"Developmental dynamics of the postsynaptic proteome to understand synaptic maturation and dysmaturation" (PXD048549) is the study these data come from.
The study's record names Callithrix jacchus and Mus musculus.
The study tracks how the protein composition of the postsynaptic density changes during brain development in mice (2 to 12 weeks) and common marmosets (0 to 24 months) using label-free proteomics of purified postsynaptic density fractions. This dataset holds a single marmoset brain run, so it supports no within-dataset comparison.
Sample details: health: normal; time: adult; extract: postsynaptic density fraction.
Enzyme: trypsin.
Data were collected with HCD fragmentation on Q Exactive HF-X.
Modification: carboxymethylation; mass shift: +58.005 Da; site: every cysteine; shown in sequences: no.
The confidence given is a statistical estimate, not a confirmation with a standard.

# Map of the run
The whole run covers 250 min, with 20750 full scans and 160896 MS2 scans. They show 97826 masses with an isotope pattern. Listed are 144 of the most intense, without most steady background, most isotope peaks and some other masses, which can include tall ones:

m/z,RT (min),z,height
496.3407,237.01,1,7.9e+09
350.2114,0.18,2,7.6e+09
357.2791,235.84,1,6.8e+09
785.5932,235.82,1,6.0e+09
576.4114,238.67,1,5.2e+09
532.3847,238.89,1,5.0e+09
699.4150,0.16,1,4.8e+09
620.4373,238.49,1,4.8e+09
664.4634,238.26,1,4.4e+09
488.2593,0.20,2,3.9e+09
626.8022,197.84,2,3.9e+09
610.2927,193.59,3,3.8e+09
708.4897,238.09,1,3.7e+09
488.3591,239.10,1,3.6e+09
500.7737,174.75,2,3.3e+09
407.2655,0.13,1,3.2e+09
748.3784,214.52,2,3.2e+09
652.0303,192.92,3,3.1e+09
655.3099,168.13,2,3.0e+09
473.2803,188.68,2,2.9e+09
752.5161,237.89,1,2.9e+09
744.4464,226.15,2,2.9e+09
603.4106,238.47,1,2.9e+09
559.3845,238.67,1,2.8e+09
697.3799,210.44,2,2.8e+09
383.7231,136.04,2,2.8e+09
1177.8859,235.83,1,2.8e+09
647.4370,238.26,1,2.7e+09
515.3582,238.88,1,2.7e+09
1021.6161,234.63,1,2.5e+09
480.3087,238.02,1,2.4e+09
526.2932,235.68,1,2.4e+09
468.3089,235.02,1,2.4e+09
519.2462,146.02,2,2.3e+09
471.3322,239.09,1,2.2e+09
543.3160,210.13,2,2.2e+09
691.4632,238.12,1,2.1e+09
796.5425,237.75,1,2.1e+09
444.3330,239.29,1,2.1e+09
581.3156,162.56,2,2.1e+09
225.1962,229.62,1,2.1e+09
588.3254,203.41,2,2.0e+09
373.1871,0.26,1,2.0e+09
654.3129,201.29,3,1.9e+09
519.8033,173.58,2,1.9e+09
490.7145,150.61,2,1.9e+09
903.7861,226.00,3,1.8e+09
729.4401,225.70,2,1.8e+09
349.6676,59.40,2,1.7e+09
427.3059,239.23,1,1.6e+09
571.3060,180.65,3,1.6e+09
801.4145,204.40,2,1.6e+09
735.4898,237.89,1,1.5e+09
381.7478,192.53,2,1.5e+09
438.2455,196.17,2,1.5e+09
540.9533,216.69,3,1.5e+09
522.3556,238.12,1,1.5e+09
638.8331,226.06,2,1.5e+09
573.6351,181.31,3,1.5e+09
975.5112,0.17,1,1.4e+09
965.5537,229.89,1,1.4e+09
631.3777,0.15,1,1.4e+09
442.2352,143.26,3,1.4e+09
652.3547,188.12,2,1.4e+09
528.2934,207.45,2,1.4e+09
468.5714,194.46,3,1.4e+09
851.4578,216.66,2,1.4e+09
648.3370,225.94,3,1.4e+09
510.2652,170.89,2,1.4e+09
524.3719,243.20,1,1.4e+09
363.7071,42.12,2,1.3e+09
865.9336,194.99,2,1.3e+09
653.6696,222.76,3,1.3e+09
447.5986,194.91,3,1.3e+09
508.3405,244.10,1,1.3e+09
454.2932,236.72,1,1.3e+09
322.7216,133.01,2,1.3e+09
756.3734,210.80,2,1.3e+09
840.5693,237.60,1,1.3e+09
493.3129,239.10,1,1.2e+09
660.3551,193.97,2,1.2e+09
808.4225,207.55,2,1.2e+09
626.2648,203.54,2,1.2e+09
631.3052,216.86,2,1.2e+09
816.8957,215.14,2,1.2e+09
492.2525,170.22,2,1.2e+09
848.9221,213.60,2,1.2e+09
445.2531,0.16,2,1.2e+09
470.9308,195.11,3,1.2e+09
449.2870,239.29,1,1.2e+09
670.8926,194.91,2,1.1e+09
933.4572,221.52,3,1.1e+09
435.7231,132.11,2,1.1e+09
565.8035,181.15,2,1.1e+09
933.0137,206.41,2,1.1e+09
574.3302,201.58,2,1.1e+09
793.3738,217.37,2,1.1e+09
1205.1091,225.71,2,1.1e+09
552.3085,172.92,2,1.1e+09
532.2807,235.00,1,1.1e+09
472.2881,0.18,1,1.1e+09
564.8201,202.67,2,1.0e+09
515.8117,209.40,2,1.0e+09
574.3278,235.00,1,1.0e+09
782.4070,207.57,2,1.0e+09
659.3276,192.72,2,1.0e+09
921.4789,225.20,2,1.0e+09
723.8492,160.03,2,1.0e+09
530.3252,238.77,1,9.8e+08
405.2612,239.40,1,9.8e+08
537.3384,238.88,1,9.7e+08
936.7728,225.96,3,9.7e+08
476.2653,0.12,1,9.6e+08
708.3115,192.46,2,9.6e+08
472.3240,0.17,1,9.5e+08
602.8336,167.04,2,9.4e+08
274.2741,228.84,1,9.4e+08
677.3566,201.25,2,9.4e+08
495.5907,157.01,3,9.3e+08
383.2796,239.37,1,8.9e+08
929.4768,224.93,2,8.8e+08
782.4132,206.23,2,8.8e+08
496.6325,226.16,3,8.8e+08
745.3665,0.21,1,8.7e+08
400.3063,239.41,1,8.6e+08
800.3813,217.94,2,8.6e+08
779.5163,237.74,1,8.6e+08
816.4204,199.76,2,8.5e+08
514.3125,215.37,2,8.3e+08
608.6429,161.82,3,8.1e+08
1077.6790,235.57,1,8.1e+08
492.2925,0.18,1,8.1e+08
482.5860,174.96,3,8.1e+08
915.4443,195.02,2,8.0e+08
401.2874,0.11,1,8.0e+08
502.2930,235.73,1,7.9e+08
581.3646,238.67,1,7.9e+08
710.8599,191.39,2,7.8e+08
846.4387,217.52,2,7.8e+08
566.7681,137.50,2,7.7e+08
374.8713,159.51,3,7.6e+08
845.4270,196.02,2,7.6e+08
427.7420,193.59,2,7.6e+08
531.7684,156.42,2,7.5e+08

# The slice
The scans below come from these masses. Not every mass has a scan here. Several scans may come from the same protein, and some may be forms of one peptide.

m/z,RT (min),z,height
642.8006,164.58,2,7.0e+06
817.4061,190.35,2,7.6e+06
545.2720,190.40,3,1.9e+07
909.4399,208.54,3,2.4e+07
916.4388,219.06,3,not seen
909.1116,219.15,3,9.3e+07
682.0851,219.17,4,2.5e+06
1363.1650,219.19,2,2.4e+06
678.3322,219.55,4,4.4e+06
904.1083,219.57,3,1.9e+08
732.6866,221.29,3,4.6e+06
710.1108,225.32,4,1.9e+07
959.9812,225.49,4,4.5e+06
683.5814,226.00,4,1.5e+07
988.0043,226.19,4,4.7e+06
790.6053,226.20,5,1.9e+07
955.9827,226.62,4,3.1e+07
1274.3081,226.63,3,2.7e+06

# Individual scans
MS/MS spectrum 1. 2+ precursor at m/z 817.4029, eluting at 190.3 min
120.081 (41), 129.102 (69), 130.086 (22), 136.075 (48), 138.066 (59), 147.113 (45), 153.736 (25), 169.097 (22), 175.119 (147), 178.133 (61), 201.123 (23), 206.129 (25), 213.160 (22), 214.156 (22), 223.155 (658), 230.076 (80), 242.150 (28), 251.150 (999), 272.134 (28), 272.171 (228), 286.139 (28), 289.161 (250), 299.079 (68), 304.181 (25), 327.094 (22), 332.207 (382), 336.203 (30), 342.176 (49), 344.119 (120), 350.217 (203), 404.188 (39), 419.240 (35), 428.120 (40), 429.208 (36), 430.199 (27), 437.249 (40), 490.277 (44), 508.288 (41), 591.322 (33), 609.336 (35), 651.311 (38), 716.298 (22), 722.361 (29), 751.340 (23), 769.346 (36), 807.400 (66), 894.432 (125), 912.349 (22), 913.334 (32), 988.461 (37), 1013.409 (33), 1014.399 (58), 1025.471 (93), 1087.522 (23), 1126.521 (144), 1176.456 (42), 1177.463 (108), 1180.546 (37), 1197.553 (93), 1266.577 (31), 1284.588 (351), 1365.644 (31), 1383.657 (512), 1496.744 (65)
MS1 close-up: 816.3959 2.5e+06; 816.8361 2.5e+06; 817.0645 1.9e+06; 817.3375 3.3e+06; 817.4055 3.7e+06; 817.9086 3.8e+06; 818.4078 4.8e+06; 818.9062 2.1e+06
Top hit: HLVSATMSGVTTCLR
Reliability: 0.99
Next best: -
Protein: Tubulin beta chain (TUBB2B, A0A8I3WLG8) (or a close relative)
Matched peaks:
- 175.119: y1
- 651.311: y5
- 807.400: y7
- 894.432: y8
- 1025.471: y9
- 1126.521: y10
- 1197.553: y11
- 1284.588: y12
- 1383.657: y13
- 1496.744: y14
- 251.150: b2
- 350.217: b3
- 437.249: b4
- 508.288: b5
- 609.336: b6
- 1266.577: y12-H2O
- 1365.644: y13-H2O
- 332.207: b3-H2O
- 419.240: b4-H2O
- 490.277: b5-H2O
- 591.322: b6-H2O
- 722.361: b7-H2O
- 223.155: a2
- 201.123: int VT
- 213.160: int LV

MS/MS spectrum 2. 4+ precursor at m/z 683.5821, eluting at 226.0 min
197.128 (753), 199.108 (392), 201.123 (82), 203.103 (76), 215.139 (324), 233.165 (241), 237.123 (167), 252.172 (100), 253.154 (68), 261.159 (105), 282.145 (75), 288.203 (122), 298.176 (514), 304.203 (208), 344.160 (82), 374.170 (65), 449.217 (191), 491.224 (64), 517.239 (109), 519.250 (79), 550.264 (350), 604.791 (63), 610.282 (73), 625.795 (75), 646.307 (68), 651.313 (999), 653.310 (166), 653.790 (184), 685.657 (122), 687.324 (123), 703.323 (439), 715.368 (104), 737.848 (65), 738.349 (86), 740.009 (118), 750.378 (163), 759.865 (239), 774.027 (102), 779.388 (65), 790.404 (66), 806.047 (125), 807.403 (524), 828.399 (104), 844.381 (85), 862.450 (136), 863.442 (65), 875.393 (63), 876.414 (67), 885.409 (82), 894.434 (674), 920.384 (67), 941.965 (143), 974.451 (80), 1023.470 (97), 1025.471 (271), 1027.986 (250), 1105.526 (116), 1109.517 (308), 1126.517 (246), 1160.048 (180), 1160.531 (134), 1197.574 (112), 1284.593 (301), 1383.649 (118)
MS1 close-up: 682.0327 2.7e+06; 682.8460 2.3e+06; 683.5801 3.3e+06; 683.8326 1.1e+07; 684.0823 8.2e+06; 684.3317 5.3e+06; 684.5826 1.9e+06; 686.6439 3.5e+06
Top hit: no peptide assigned

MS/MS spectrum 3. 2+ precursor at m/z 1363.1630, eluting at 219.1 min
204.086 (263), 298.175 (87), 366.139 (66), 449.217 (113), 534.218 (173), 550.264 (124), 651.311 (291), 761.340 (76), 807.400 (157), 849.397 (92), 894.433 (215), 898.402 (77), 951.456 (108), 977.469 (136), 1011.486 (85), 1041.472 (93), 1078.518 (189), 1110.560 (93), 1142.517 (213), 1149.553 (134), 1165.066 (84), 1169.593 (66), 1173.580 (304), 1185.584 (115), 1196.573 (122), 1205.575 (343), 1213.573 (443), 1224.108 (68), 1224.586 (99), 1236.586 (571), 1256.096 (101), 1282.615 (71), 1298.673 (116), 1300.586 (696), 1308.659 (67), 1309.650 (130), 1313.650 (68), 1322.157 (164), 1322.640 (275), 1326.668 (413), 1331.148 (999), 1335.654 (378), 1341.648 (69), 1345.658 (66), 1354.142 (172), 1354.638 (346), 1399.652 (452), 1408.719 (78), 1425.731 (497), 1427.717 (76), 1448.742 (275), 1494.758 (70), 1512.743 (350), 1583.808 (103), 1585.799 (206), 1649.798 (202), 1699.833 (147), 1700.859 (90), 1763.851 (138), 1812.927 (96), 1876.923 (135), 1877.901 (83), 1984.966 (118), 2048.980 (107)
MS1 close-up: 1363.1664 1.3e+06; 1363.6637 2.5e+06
Relative to scan 1, the neutral mass is about 1091.52 Da heavier. Shared peaks include that scan's y5, y7 and y8.
Top hit: LTTPTYGDLNHLVSATM[Oxidation]SGVTTCLR
Reliability: 0.99
Next best: -
Protein: Tubulin beta chain (TUBB2B, A0A8I3WLG8) (or a close relative)
Matched peaks:
- 449.217: y3
- 550.264: y4
- 651.311: y5
- 807.400: y7
- 894.433: y8
- 1041.472: y9
- 1142.517: y10
- 1300.586: y12
- 1399.652: y13
- 1649.798: y15
- 1763.851: y16
- 1876.923: y17
- 2048.980: y19
- 1205.575: y22^2
- 1256.096: y23^2
- 849.397: b8
- 1213.573: b11
- 1326.668: b12
- 1425.731: b13
- 1583.808: b15
- 977.469: y9-CH4SO
- 1078.518: y10-CH4SO
- 1149.553: y11-CH4SO
- 1236.586: y12-CH4SO
- 1335.654: y13-CH4SO
- 1448.742: y14-CH4SO
- 1585.799: y15-CH4SO
- 1699.833: y16-CH4SO
- 1812.927: y17-CH4SO
- 1984.966: y19-CH4SO
- 1173.580: y22-CH4SO^2
- 298.175: b3-H2O
- 1196.573: b11-NH3
- 1308.659: b12-H2O
- 1309.650: b12-NH3
- 1408.719: b13-NH3
- 1494.758: b14-H2O
- 951.456: b18-NH3^2
- 1185.584: a11
- 1298.673: a12
- 1354.142: parent-H2O^2
- 1354.638: parent-NH3^2
- 534.218: int PTYGD

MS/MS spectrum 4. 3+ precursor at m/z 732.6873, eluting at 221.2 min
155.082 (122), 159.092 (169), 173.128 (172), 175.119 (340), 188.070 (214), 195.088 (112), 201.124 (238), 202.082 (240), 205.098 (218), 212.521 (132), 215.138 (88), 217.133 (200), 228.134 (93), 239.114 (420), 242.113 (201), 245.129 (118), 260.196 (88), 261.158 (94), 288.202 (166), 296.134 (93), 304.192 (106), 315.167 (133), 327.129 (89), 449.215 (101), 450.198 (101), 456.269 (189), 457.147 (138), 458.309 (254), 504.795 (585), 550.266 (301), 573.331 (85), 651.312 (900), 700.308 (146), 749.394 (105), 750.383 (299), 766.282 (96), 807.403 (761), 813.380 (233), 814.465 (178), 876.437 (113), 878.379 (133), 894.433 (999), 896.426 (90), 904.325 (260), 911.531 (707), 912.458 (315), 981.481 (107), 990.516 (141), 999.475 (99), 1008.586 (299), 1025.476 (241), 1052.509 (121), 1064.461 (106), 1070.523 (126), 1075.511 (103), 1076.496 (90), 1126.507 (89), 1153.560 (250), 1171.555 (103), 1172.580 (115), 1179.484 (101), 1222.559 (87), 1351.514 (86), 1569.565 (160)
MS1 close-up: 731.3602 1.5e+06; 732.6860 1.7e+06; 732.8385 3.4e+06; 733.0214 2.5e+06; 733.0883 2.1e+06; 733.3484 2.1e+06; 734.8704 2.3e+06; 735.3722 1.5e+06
Against scan 1, this peptide measures about 562.25 Da heavier. The peaks in common include scan 1's y1, y5, y7, y8, y9 and y10. Moved by the same mass: scan 1's b2 to 813.380 (b7 here), b3 to 912.458 (b8 here), b4 to 999.475 (b9 here), b5 to 1070.523 (b10 here).
Top hit: YGDLNHLVSATMSGVTTCLR
Reliability: 0.99
Next best: -
Protein: Tubulin beta chain (TUBB2B, A0A8I3WLG8) (or a close relative)
Matched peaks:
- 175.119: y1
- 288.202: y2
- 449.215: y3
- 550.266: y4
- 651.312: y5
- 750.383: y6
- 807.403: y7
- 894.433: y8
- 1025.476: y9
- 1126.507: y10
- 700.308: b6
- 813.380: b7
- 912.458: b8
- 999.475: b9
- 1070.523: b10
- 1171.555: b11
- 876.437: y8-H2O
- 981.481: b9-H2O
- 1052.509: b10-H2O
- 1153.560: b11-H2O
- 173.128: int VT-CO
- 201.124: int VT
- 228.134: int LN

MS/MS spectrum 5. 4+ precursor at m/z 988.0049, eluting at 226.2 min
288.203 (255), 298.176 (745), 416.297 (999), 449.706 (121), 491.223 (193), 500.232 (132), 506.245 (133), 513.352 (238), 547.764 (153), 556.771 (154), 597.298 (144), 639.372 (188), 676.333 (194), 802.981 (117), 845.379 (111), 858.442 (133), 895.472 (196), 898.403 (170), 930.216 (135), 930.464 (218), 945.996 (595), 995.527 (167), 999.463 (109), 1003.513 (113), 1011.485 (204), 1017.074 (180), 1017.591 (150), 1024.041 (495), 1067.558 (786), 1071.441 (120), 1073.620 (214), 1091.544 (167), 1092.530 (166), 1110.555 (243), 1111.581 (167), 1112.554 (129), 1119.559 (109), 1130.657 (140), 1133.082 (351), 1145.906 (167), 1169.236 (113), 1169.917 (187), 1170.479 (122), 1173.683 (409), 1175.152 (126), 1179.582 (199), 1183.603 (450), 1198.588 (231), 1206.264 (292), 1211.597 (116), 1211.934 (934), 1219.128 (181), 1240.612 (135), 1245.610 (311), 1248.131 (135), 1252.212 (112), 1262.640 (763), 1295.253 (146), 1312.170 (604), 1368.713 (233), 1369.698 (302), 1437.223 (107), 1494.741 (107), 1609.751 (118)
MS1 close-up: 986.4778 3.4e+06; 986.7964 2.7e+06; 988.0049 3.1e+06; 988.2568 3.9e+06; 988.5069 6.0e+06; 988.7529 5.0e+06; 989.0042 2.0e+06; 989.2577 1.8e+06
Top hit: LTTPTYGDLNHLVSATMSGVTTCLRFPGQLNADLRK
Reliability: 0.99
Next best: -
Protein: Tubulin beta chain (TUBB2B, A0A8I3WLG8) (or a close relative)
Matched peaks:
- 416.297: y3
- 895.472: y15^2
- 945.996: y16^2
- 995.527: y17^2
- 1024.041: y18^2
- 1067.558: y19^2
- 1133.082: y20^2
- 1183.603: y21^2
- 1219.128: y22^2
- 1262.640: y23^2
- 1312.170: y24^2
- 1368.713: y25^2
- 1437.223: y26^2
- 1091.544: y30^3
- 1145.906: y31^3
- 1179.582: y32^3
- 1211.934: y33^3
- 1245.610: y34^3
- 298.176: b3-H2O
- 1494.741: b14-H2O

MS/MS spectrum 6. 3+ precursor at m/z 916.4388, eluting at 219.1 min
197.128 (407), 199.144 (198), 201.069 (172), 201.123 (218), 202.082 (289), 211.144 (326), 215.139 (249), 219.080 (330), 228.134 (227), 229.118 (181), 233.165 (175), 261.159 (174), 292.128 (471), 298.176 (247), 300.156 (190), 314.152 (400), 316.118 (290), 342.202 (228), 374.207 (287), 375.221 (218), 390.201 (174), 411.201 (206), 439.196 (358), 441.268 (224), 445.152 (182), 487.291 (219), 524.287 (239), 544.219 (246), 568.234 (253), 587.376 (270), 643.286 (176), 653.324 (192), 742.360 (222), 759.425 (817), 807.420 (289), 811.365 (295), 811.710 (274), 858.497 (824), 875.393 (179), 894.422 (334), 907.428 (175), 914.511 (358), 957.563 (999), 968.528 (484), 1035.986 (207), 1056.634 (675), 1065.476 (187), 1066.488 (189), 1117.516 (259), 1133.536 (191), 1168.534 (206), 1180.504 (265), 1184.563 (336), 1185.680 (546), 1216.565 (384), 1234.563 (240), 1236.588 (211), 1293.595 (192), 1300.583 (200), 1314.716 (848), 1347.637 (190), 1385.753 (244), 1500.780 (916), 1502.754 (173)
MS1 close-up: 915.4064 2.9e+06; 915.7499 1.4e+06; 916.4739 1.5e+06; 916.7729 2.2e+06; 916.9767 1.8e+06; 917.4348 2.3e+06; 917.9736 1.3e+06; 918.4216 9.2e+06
Top hit: LTTPTYGDLNHLVSATM[Oxidation]SGVTTCLR + a sodium ion in place of a proton (+21.982 Da) (site open)
Reliability: 0.40
Next best: -
Protein: Tubulin beta chain (TUBB2B, A0A8I3WLG8) (or a close relative), if the peptide is right
Matched peaks:
- 894.422: y8
- 1300.583: y12
- 1035.986: y19^2
- 1117.516: y20^2
- 1216.565: y22^2
- 215.139: b2
- 1236.588: y12-CH4SO
- 1184.563: y22-CH4SO^2
- 197.128: b2-H2O
- 298.176: b3-H2O

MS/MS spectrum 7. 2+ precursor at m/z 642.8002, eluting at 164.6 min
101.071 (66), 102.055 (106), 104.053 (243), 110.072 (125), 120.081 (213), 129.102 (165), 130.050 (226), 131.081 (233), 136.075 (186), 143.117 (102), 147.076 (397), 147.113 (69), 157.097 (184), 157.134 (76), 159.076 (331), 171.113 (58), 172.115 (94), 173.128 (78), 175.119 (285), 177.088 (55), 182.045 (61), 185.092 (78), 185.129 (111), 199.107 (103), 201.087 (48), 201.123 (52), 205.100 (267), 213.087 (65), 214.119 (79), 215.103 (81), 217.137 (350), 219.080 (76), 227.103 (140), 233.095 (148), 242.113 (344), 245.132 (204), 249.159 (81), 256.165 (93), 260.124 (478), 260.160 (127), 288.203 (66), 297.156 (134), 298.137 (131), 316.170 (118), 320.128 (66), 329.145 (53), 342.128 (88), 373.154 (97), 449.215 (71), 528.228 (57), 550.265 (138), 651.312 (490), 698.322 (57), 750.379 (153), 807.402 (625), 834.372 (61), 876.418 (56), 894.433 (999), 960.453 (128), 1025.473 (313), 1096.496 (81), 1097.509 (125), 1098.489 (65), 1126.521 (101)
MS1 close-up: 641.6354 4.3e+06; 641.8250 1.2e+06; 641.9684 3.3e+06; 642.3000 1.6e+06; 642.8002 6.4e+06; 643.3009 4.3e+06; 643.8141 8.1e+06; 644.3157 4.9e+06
Against scan 1, this peptide measures about 349.21 Da lighter. The peaks in common include scan 1's y1, y5, y7, y8, y9 and y10. Shifted by that mass: scan 1's b6 to 260.124 (b3 here).
Top hit: SATMSGVTTCLR
Reliability: 0.99
Next best: -
Protein: Tubulin beta chain (TUBB2B, A0A8I3WLG8) (or a close relative)
Matched peaks:
- 175.119: y1
- 288.203: y2
- 449.215: y3
- 550.265: y4
- 651.312: y5
- 750.379: y6
- 807.402: y7
- 894.433: y8
- 1025.473: y9
- 1126.521: y10
- 159.076: b2
- 260.124: b3
- 876.418: y8-H2O
- 242.113: b3-H2O
- 373.154: b4-H2O
- 131.081: a2
- 129.102: int GV-CO
- 157.097: int GV
- 173.128: int VT-CO
- 201.123: int VT
- 205.100: int TM-CO
- 219.080: int MS
- 233.095: int TM
- 320.128: int TMS
- 104.053: immonium M

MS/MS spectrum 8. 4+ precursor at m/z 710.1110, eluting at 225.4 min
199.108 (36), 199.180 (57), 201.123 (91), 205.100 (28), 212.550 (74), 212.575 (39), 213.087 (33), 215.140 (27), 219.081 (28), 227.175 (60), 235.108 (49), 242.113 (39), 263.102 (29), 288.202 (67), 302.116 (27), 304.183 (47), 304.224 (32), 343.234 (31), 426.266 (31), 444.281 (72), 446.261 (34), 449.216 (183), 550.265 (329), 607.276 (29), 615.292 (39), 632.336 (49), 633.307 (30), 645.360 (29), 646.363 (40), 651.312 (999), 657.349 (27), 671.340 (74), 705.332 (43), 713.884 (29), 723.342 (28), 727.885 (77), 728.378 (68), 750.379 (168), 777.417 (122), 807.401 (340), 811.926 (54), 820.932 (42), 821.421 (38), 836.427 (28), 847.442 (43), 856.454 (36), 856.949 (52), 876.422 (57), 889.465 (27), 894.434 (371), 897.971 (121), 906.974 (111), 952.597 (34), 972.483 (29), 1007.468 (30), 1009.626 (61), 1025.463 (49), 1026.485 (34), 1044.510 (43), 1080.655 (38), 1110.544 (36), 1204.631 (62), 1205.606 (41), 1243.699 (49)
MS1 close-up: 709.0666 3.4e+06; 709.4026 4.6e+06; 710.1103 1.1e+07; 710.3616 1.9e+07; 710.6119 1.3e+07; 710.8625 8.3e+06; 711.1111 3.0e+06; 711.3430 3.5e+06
Against scan 4, this peptide measures about 641.37 Da heavier. Shared peaks include scan 4's y2, y3, y4, y5, y6, y7, y8 and y9.
Top hit: KLTTPTYGDLNHLVSATMSGVTTCLR
Reliability: 0.99
Next best: -
Protein: Tubulin beta chain (TUBB2B, A0A8I3WLG8) (or a close relative)
Matched peaks:
- 288.202: y2
- 449.216: y3
- 550.265: y4
- 651.312: y5
- 750.379: y6
- 807.401: y7
- 894.434: y8
- 1025.463: y9
- 343.234: b3
- 444.281: b4
- 1204.631: b11
- 671.340: b12^2
- 727.885: b13^2
- 777.417: b14^2
- 820.932: b15^2
- 856.454: b16^2
- 906.974: b17^2
- 972.483: b18^2
- 1044.510: b20^2
- 633.307: y5-H2O
- 876.422: y8-H2O
- 1007.468: y9-H2O
- 426.266: b4-H2O
- 811.926: b15-H2O^2
- 847.442: b16-H2O^2
- 897.971: b17-H2O^2
- 199.108: int TP
- 201.123: int VT
- 215.140: int LT
- 219.081: int MS
- 856.949: b16^2+i

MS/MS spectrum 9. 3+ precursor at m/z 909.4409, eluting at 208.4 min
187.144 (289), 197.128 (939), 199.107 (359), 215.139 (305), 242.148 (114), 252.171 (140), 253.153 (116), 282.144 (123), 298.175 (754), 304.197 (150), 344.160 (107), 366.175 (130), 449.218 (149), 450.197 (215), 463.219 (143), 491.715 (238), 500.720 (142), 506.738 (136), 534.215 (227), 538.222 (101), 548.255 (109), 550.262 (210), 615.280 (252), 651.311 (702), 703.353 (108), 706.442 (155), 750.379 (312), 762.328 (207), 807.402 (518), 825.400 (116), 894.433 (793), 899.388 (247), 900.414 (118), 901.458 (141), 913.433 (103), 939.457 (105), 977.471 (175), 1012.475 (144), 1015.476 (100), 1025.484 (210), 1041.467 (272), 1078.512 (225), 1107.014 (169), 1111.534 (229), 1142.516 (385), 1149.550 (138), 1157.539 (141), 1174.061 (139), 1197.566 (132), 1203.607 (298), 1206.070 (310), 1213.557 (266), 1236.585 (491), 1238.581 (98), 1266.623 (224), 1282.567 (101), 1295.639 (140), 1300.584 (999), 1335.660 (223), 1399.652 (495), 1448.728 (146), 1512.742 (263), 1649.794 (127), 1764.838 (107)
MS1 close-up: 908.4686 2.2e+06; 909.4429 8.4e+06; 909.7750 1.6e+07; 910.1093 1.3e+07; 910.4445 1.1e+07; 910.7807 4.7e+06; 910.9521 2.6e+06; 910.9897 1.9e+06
Compared with scan 3, this peptide measures about 0.99 Da heavier. Recurring here: that scan's y5, y7, y8, y9, y10, y12, y13 and y15. Moved by the same mass, divided by the ion's charge: scan 3's y16 to 1764.838, y22^2 to 1206.070.
Top hit: LTTPTYGDLN[Deamidated]HLVSATM[Oxidation]SGVTTCLR
Reliability: 0.98
Next best: -
Protein: Tubulin beta chain (TUBB2B, A0A8I3WLG8) (or a close relative)
Matched peaks:
- 449.218: y3
- 550.262: y4
- 651.311: y5
- 750.379: y6
- 807.402: y7
- 894.433: y8
- 1041.467: y9
- 1142.516: y10
- 1213.557: y11
- 1300.584: y12
- 1399.652: y13
- 1512.742: y14
- 1649.794: y15
- 825.400: y15^2
- 1764.838: y16
- 939.457: y17^2
- 1025.484: y19^2
- 1107.014: y20^2
- 1157.539: y21^2
- 1206.070: y22^2
- 215.139: b2
- 977.471: y9-CH4SO
- 1078.512: y10-CH4SO
- 1149.550: y11-CH4SO
- 1236.585: y12-CH4SO
- 1282.567: y12-H2O
- 1335.660: y13-CH4SO
- 1174.061: y22-CH4SO^2
- 197.128: b2-H2O
- 298.175: b3-H2O
- 187.144: a2
- 199.107: int TP
- 366.175: int LN[Deamidated]H
- 463.219: int TPTY
- 534.215: int PTYGD

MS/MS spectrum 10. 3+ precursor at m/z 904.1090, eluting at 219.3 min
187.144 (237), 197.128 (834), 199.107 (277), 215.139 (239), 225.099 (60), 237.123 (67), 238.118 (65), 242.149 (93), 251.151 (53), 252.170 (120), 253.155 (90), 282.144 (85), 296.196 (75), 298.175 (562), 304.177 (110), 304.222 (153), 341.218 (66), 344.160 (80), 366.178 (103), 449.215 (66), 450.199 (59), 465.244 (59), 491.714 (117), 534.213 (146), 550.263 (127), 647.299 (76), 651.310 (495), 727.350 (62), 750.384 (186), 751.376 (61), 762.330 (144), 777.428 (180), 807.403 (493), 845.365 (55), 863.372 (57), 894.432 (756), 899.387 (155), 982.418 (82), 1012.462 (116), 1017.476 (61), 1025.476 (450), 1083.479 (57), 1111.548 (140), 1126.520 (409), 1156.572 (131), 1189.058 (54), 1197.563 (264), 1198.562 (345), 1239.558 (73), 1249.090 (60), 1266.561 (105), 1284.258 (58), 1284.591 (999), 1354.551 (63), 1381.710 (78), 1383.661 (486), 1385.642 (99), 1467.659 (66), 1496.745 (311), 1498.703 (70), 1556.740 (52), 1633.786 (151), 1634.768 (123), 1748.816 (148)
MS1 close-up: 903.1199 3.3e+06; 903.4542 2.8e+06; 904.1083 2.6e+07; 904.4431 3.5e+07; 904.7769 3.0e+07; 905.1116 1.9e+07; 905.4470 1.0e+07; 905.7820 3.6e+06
Against scan 9, this peptide measures about 16.00 Da lighter. Recurring here: scan 9's b2, y3, y4, y5, y6, y7 and y8. Moved by the same mass: scan 9's y9 to 1025.476, y10 to 1126.520, y11 to 1197.563, y12 to 1284.591, y13 to 1383.661.
Top hit: LTTPTYGDLN[Deamidated]HLVSATMSGVTTCLR
Reliability: 0.90
Next best: -
Protein: Tubulin beta chain (TUBB2B, A0A8I3WLG8) (or a close relative)
Matched peaks:
- 449.215: y3
- 550.263: y4
- 651.310: y5
- 750.384: y6
- 807.403: y7
- 894.432: y8
- 1025.476: y9
- 1126.520: y10
- 1197.563: y11
- 1284.591: y12
- 1383.661: y13
- 1496.745: y14
- 1633.786: y15
- 1748.816: y16
- 1017.476: y19^2
- 215.139: b2
- 1266.561: y12-H2O
- 1189.058: y22-H2O^2
- 197.128: b2-H2O
- 298.175: b3-H2O
- 187.144: a2
- 199.107: int TP
- 251.151: int HL
- 366.178: int LN[Deamidated]H
- 465.244: int N[Deamidated]HLV
- 647.299: int PTYGDL
- 1198.562: y11+i

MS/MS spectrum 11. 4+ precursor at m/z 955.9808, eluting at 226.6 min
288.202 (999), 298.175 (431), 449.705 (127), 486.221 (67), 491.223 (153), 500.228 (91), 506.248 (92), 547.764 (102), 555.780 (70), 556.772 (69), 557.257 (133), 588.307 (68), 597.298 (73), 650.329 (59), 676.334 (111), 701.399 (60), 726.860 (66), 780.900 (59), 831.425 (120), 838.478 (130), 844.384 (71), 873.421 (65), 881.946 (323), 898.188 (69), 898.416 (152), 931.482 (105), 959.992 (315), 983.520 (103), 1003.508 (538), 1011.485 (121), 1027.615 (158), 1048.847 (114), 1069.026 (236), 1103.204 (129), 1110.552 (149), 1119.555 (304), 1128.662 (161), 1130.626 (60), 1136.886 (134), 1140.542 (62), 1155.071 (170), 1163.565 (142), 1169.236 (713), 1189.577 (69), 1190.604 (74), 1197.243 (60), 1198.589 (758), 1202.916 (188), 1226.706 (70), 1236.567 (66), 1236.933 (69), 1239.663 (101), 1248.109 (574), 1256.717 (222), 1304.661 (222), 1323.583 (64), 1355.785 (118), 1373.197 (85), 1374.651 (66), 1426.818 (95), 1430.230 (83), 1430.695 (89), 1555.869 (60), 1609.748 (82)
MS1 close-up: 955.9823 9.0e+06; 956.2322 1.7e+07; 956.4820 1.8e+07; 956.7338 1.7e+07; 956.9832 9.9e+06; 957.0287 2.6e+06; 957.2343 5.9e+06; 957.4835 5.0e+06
Relative to scan 5, this peptide measures about 128.10 Da lighter. Moved by the same mass, divided by the ion's charge: scan 5's y3 to 288.202 (y2 here), y15^2 to 831.425 (y14^2 here), y16^2 to 881.946 (y15^2 here), y17^2 to 931.482 (y16^2 here), y18^2 to 959.992 (y17^2 here).
Top hit: LTTPTYGDLNHLVSATMSGVTTCLRFPGQLNADLR
Reliability: 0.99
Next best: -
Protein: Tubulin beta chain (TUBB2B, A0A8I3WLG8) (or a close relative)
Matched peaks:
- 288.202: y2
- 588.307: y5
- 701.399: y6
- 983.520: y9
- 780.900: y13^2
- 831.425: y14^2
- 881.946: y15^2
- 931.482: y16^2
- 959.992: y17^2
- 1003.508: y18^2
- 1069.026: y19^2
- 1119.555: y20^2
- 1155.071: y21^2
- 1198.589: y22^2
- 1248.109: y23^2
- 1304.661: y24^2
- 1373.197: y25^2
- 1430.230: y26^2
- 1048.847: y29^3
- 1103.204: y30^3
- 1136.886: y31^3
- 1169.236: y32^3
- 1202.916: y33^3
- 873.421: y15-NH3^2
- 1110.552: y20-H2O^2
- 1189.577: y22-H2O^2
- 298.175: b3-H2O

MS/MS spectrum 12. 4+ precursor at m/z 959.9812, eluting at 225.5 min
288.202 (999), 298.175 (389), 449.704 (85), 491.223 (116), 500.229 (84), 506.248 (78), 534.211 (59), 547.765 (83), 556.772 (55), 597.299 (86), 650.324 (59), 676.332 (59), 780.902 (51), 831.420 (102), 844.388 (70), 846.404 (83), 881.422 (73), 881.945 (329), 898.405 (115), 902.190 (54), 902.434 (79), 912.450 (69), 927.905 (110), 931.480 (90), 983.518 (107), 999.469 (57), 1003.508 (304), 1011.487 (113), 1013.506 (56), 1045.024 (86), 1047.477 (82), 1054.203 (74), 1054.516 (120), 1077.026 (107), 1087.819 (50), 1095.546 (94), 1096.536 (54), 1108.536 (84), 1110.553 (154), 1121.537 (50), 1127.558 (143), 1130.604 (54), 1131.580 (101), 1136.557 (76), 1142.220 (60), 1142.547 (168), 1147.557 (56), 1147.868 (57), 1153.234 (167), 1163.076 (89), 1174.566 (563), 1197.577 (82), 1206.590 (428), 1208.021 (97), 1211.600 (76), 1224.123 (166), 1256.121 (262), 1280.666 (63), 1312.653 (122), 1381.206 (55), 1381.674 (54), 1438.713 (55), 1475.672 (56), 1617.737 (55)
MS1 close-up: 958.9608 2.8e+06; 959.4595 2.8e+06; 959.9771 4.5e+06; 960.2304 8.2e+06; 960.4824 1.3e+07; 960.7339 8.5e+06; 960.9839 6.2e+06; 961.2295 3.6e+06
Relative to scan 11, this peptide measures about 16.00 Da heavier. The peaks in common include that scan's y2, y9, y13^2, y14^2, y15^2, y16^2 and y18^2. Moved by the same mass, divided by the ion's charge: scan 11's y19^2 to 1077.026, y20^2 to 1127.558, y21^2 to 1163.076, y22^2 to 1206.590, y23^2 to 1256.121.
Top hit: LTTPTYGDLNHLVSATM[Oxidation]SGVTTCLRFPGQLNADLR
Reliability: 0.99
Next best: -
Protein: Tubulin beta chain (TUBB2B, A0A8I3WLG8) (or a close relative)
Matched peaks:
- 288.202: y2
- 983.518: y9
- 1130.604: y10
- 780.902: y13^2
- 831.420: y14^2
- 881.945: y15^2
- 931.480: y16^2
- 1003.508: y18^2
- 1077.026: y19^2
- 1127.558: y20^2
- 1163.076: y21^2
- 1206.590: y22^2
- 1256.121: y23^2
- 1312.653: y24^2
- 1381.206: y25^2
- 1054.203: y29^3
- 1108.536: y30^3
- 1142.220: y31^3
- 1174.566: y32^3
- 1045.024: y19-CH4SO^2
- 1095.546: y20-CH4SO^2
- 1197.577: y22-H2O^2
- 1224.123: y23-CH4SO^2
- 1280.666: y24-CH4SO^2
- 298.175: b3-H2O
- 1142.547: y31^3+i

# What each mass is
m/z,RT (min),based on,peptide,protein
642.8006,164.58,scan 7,SATMSGVTTCLR,TUBB2B (or a close relative)
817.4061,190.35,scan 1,HLVSATMSGVTTCLR,TUBB2B (or a close relative)
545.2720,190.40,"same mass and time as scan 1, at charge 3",HLVSATMSGVTTCLR,TUBB2B (or a close relative)
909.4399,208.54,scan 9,LTTPTYGDLN[Deamidated]HLVSATM[Oxidation]SGVTTCLR,TUBB2B (or a close relative)
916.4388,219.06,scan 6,LTTPTYGDLNHLVSATM[Oxidation]SGVTTCLR + a sodium ion in place of a proton (+21.982 Da) (site open) (only a guess),"TUBB2B (or a close relative), if the peptide is right"
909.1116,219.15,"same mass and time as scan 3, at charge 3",LTTPTYGDLNHLVSATM[Oxidation]SGVTTCLR,TUBB2B (or a close relative)
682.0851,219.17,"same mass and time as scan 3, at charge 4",LTTPTYGDLNHLVSATM[Oxidation]SGVTTCLR,TUBB2B (or a close relative)
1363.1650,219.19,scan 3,LTTPTYGDLNHLVSATM[Oxidation]SGVTTCLR,TUBB2B (or a close relative)
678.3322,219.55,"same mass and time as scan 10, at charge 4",LTTPTYGDLN[Deamidated]HLVSATMSGVTTCLR,TUBB2B (or a close relative)
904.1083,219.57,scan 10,LTTPTYGDLN[Deamidated]HLVSATMSGVTTCLR,TUBB2B (or a close relative)
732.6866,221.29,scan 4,YGDLNHLVSATMSGVTTCLR,TUBB2B (or a close relative)
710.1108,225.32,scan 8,KLTTPTYGDLNHLVSATMSGVTTCLR,TUBB2B (or a close relative)
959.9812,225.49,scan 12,LTTPTYGDLNHLVSATM[Oxidation]SGVTTCLRFPGQLNADLR,TUBB2B (or a close relative)
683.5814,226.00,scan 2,not assigned,-
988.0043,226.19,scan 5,LTTPTYGDLNHLVSATMSGVTTCLRFPGQLNADLRK,TUBB2B (or a close relative)
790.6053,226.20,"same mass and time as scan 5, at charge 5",LTTPTYGDLNHLVSATMSGVTTCLRFPGQLNADLRK,TUBB2B (or a close relative)
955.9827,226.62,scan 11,LTTPTYGDLNHLVSATMSGVTTCLRFPGQLNADLR,TUBB2B (or a close relative)
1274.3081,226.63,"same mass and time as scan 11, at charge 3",LTTPTYGDLNHLVSATMSGVTTCLRFPGQLNADLR,TUBB2B (or a close relative)

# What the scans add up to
- Scans 1, 3, 4, 5, 7, 8, 9, 10, 11 and 12: 7 peptides of Tubulin beta chain (TUBB2B, A0A8I3WLG8). These scans cover residues 270-306 of its 499 residues. Each could also come from a close relative. Scan 6 may belong here too.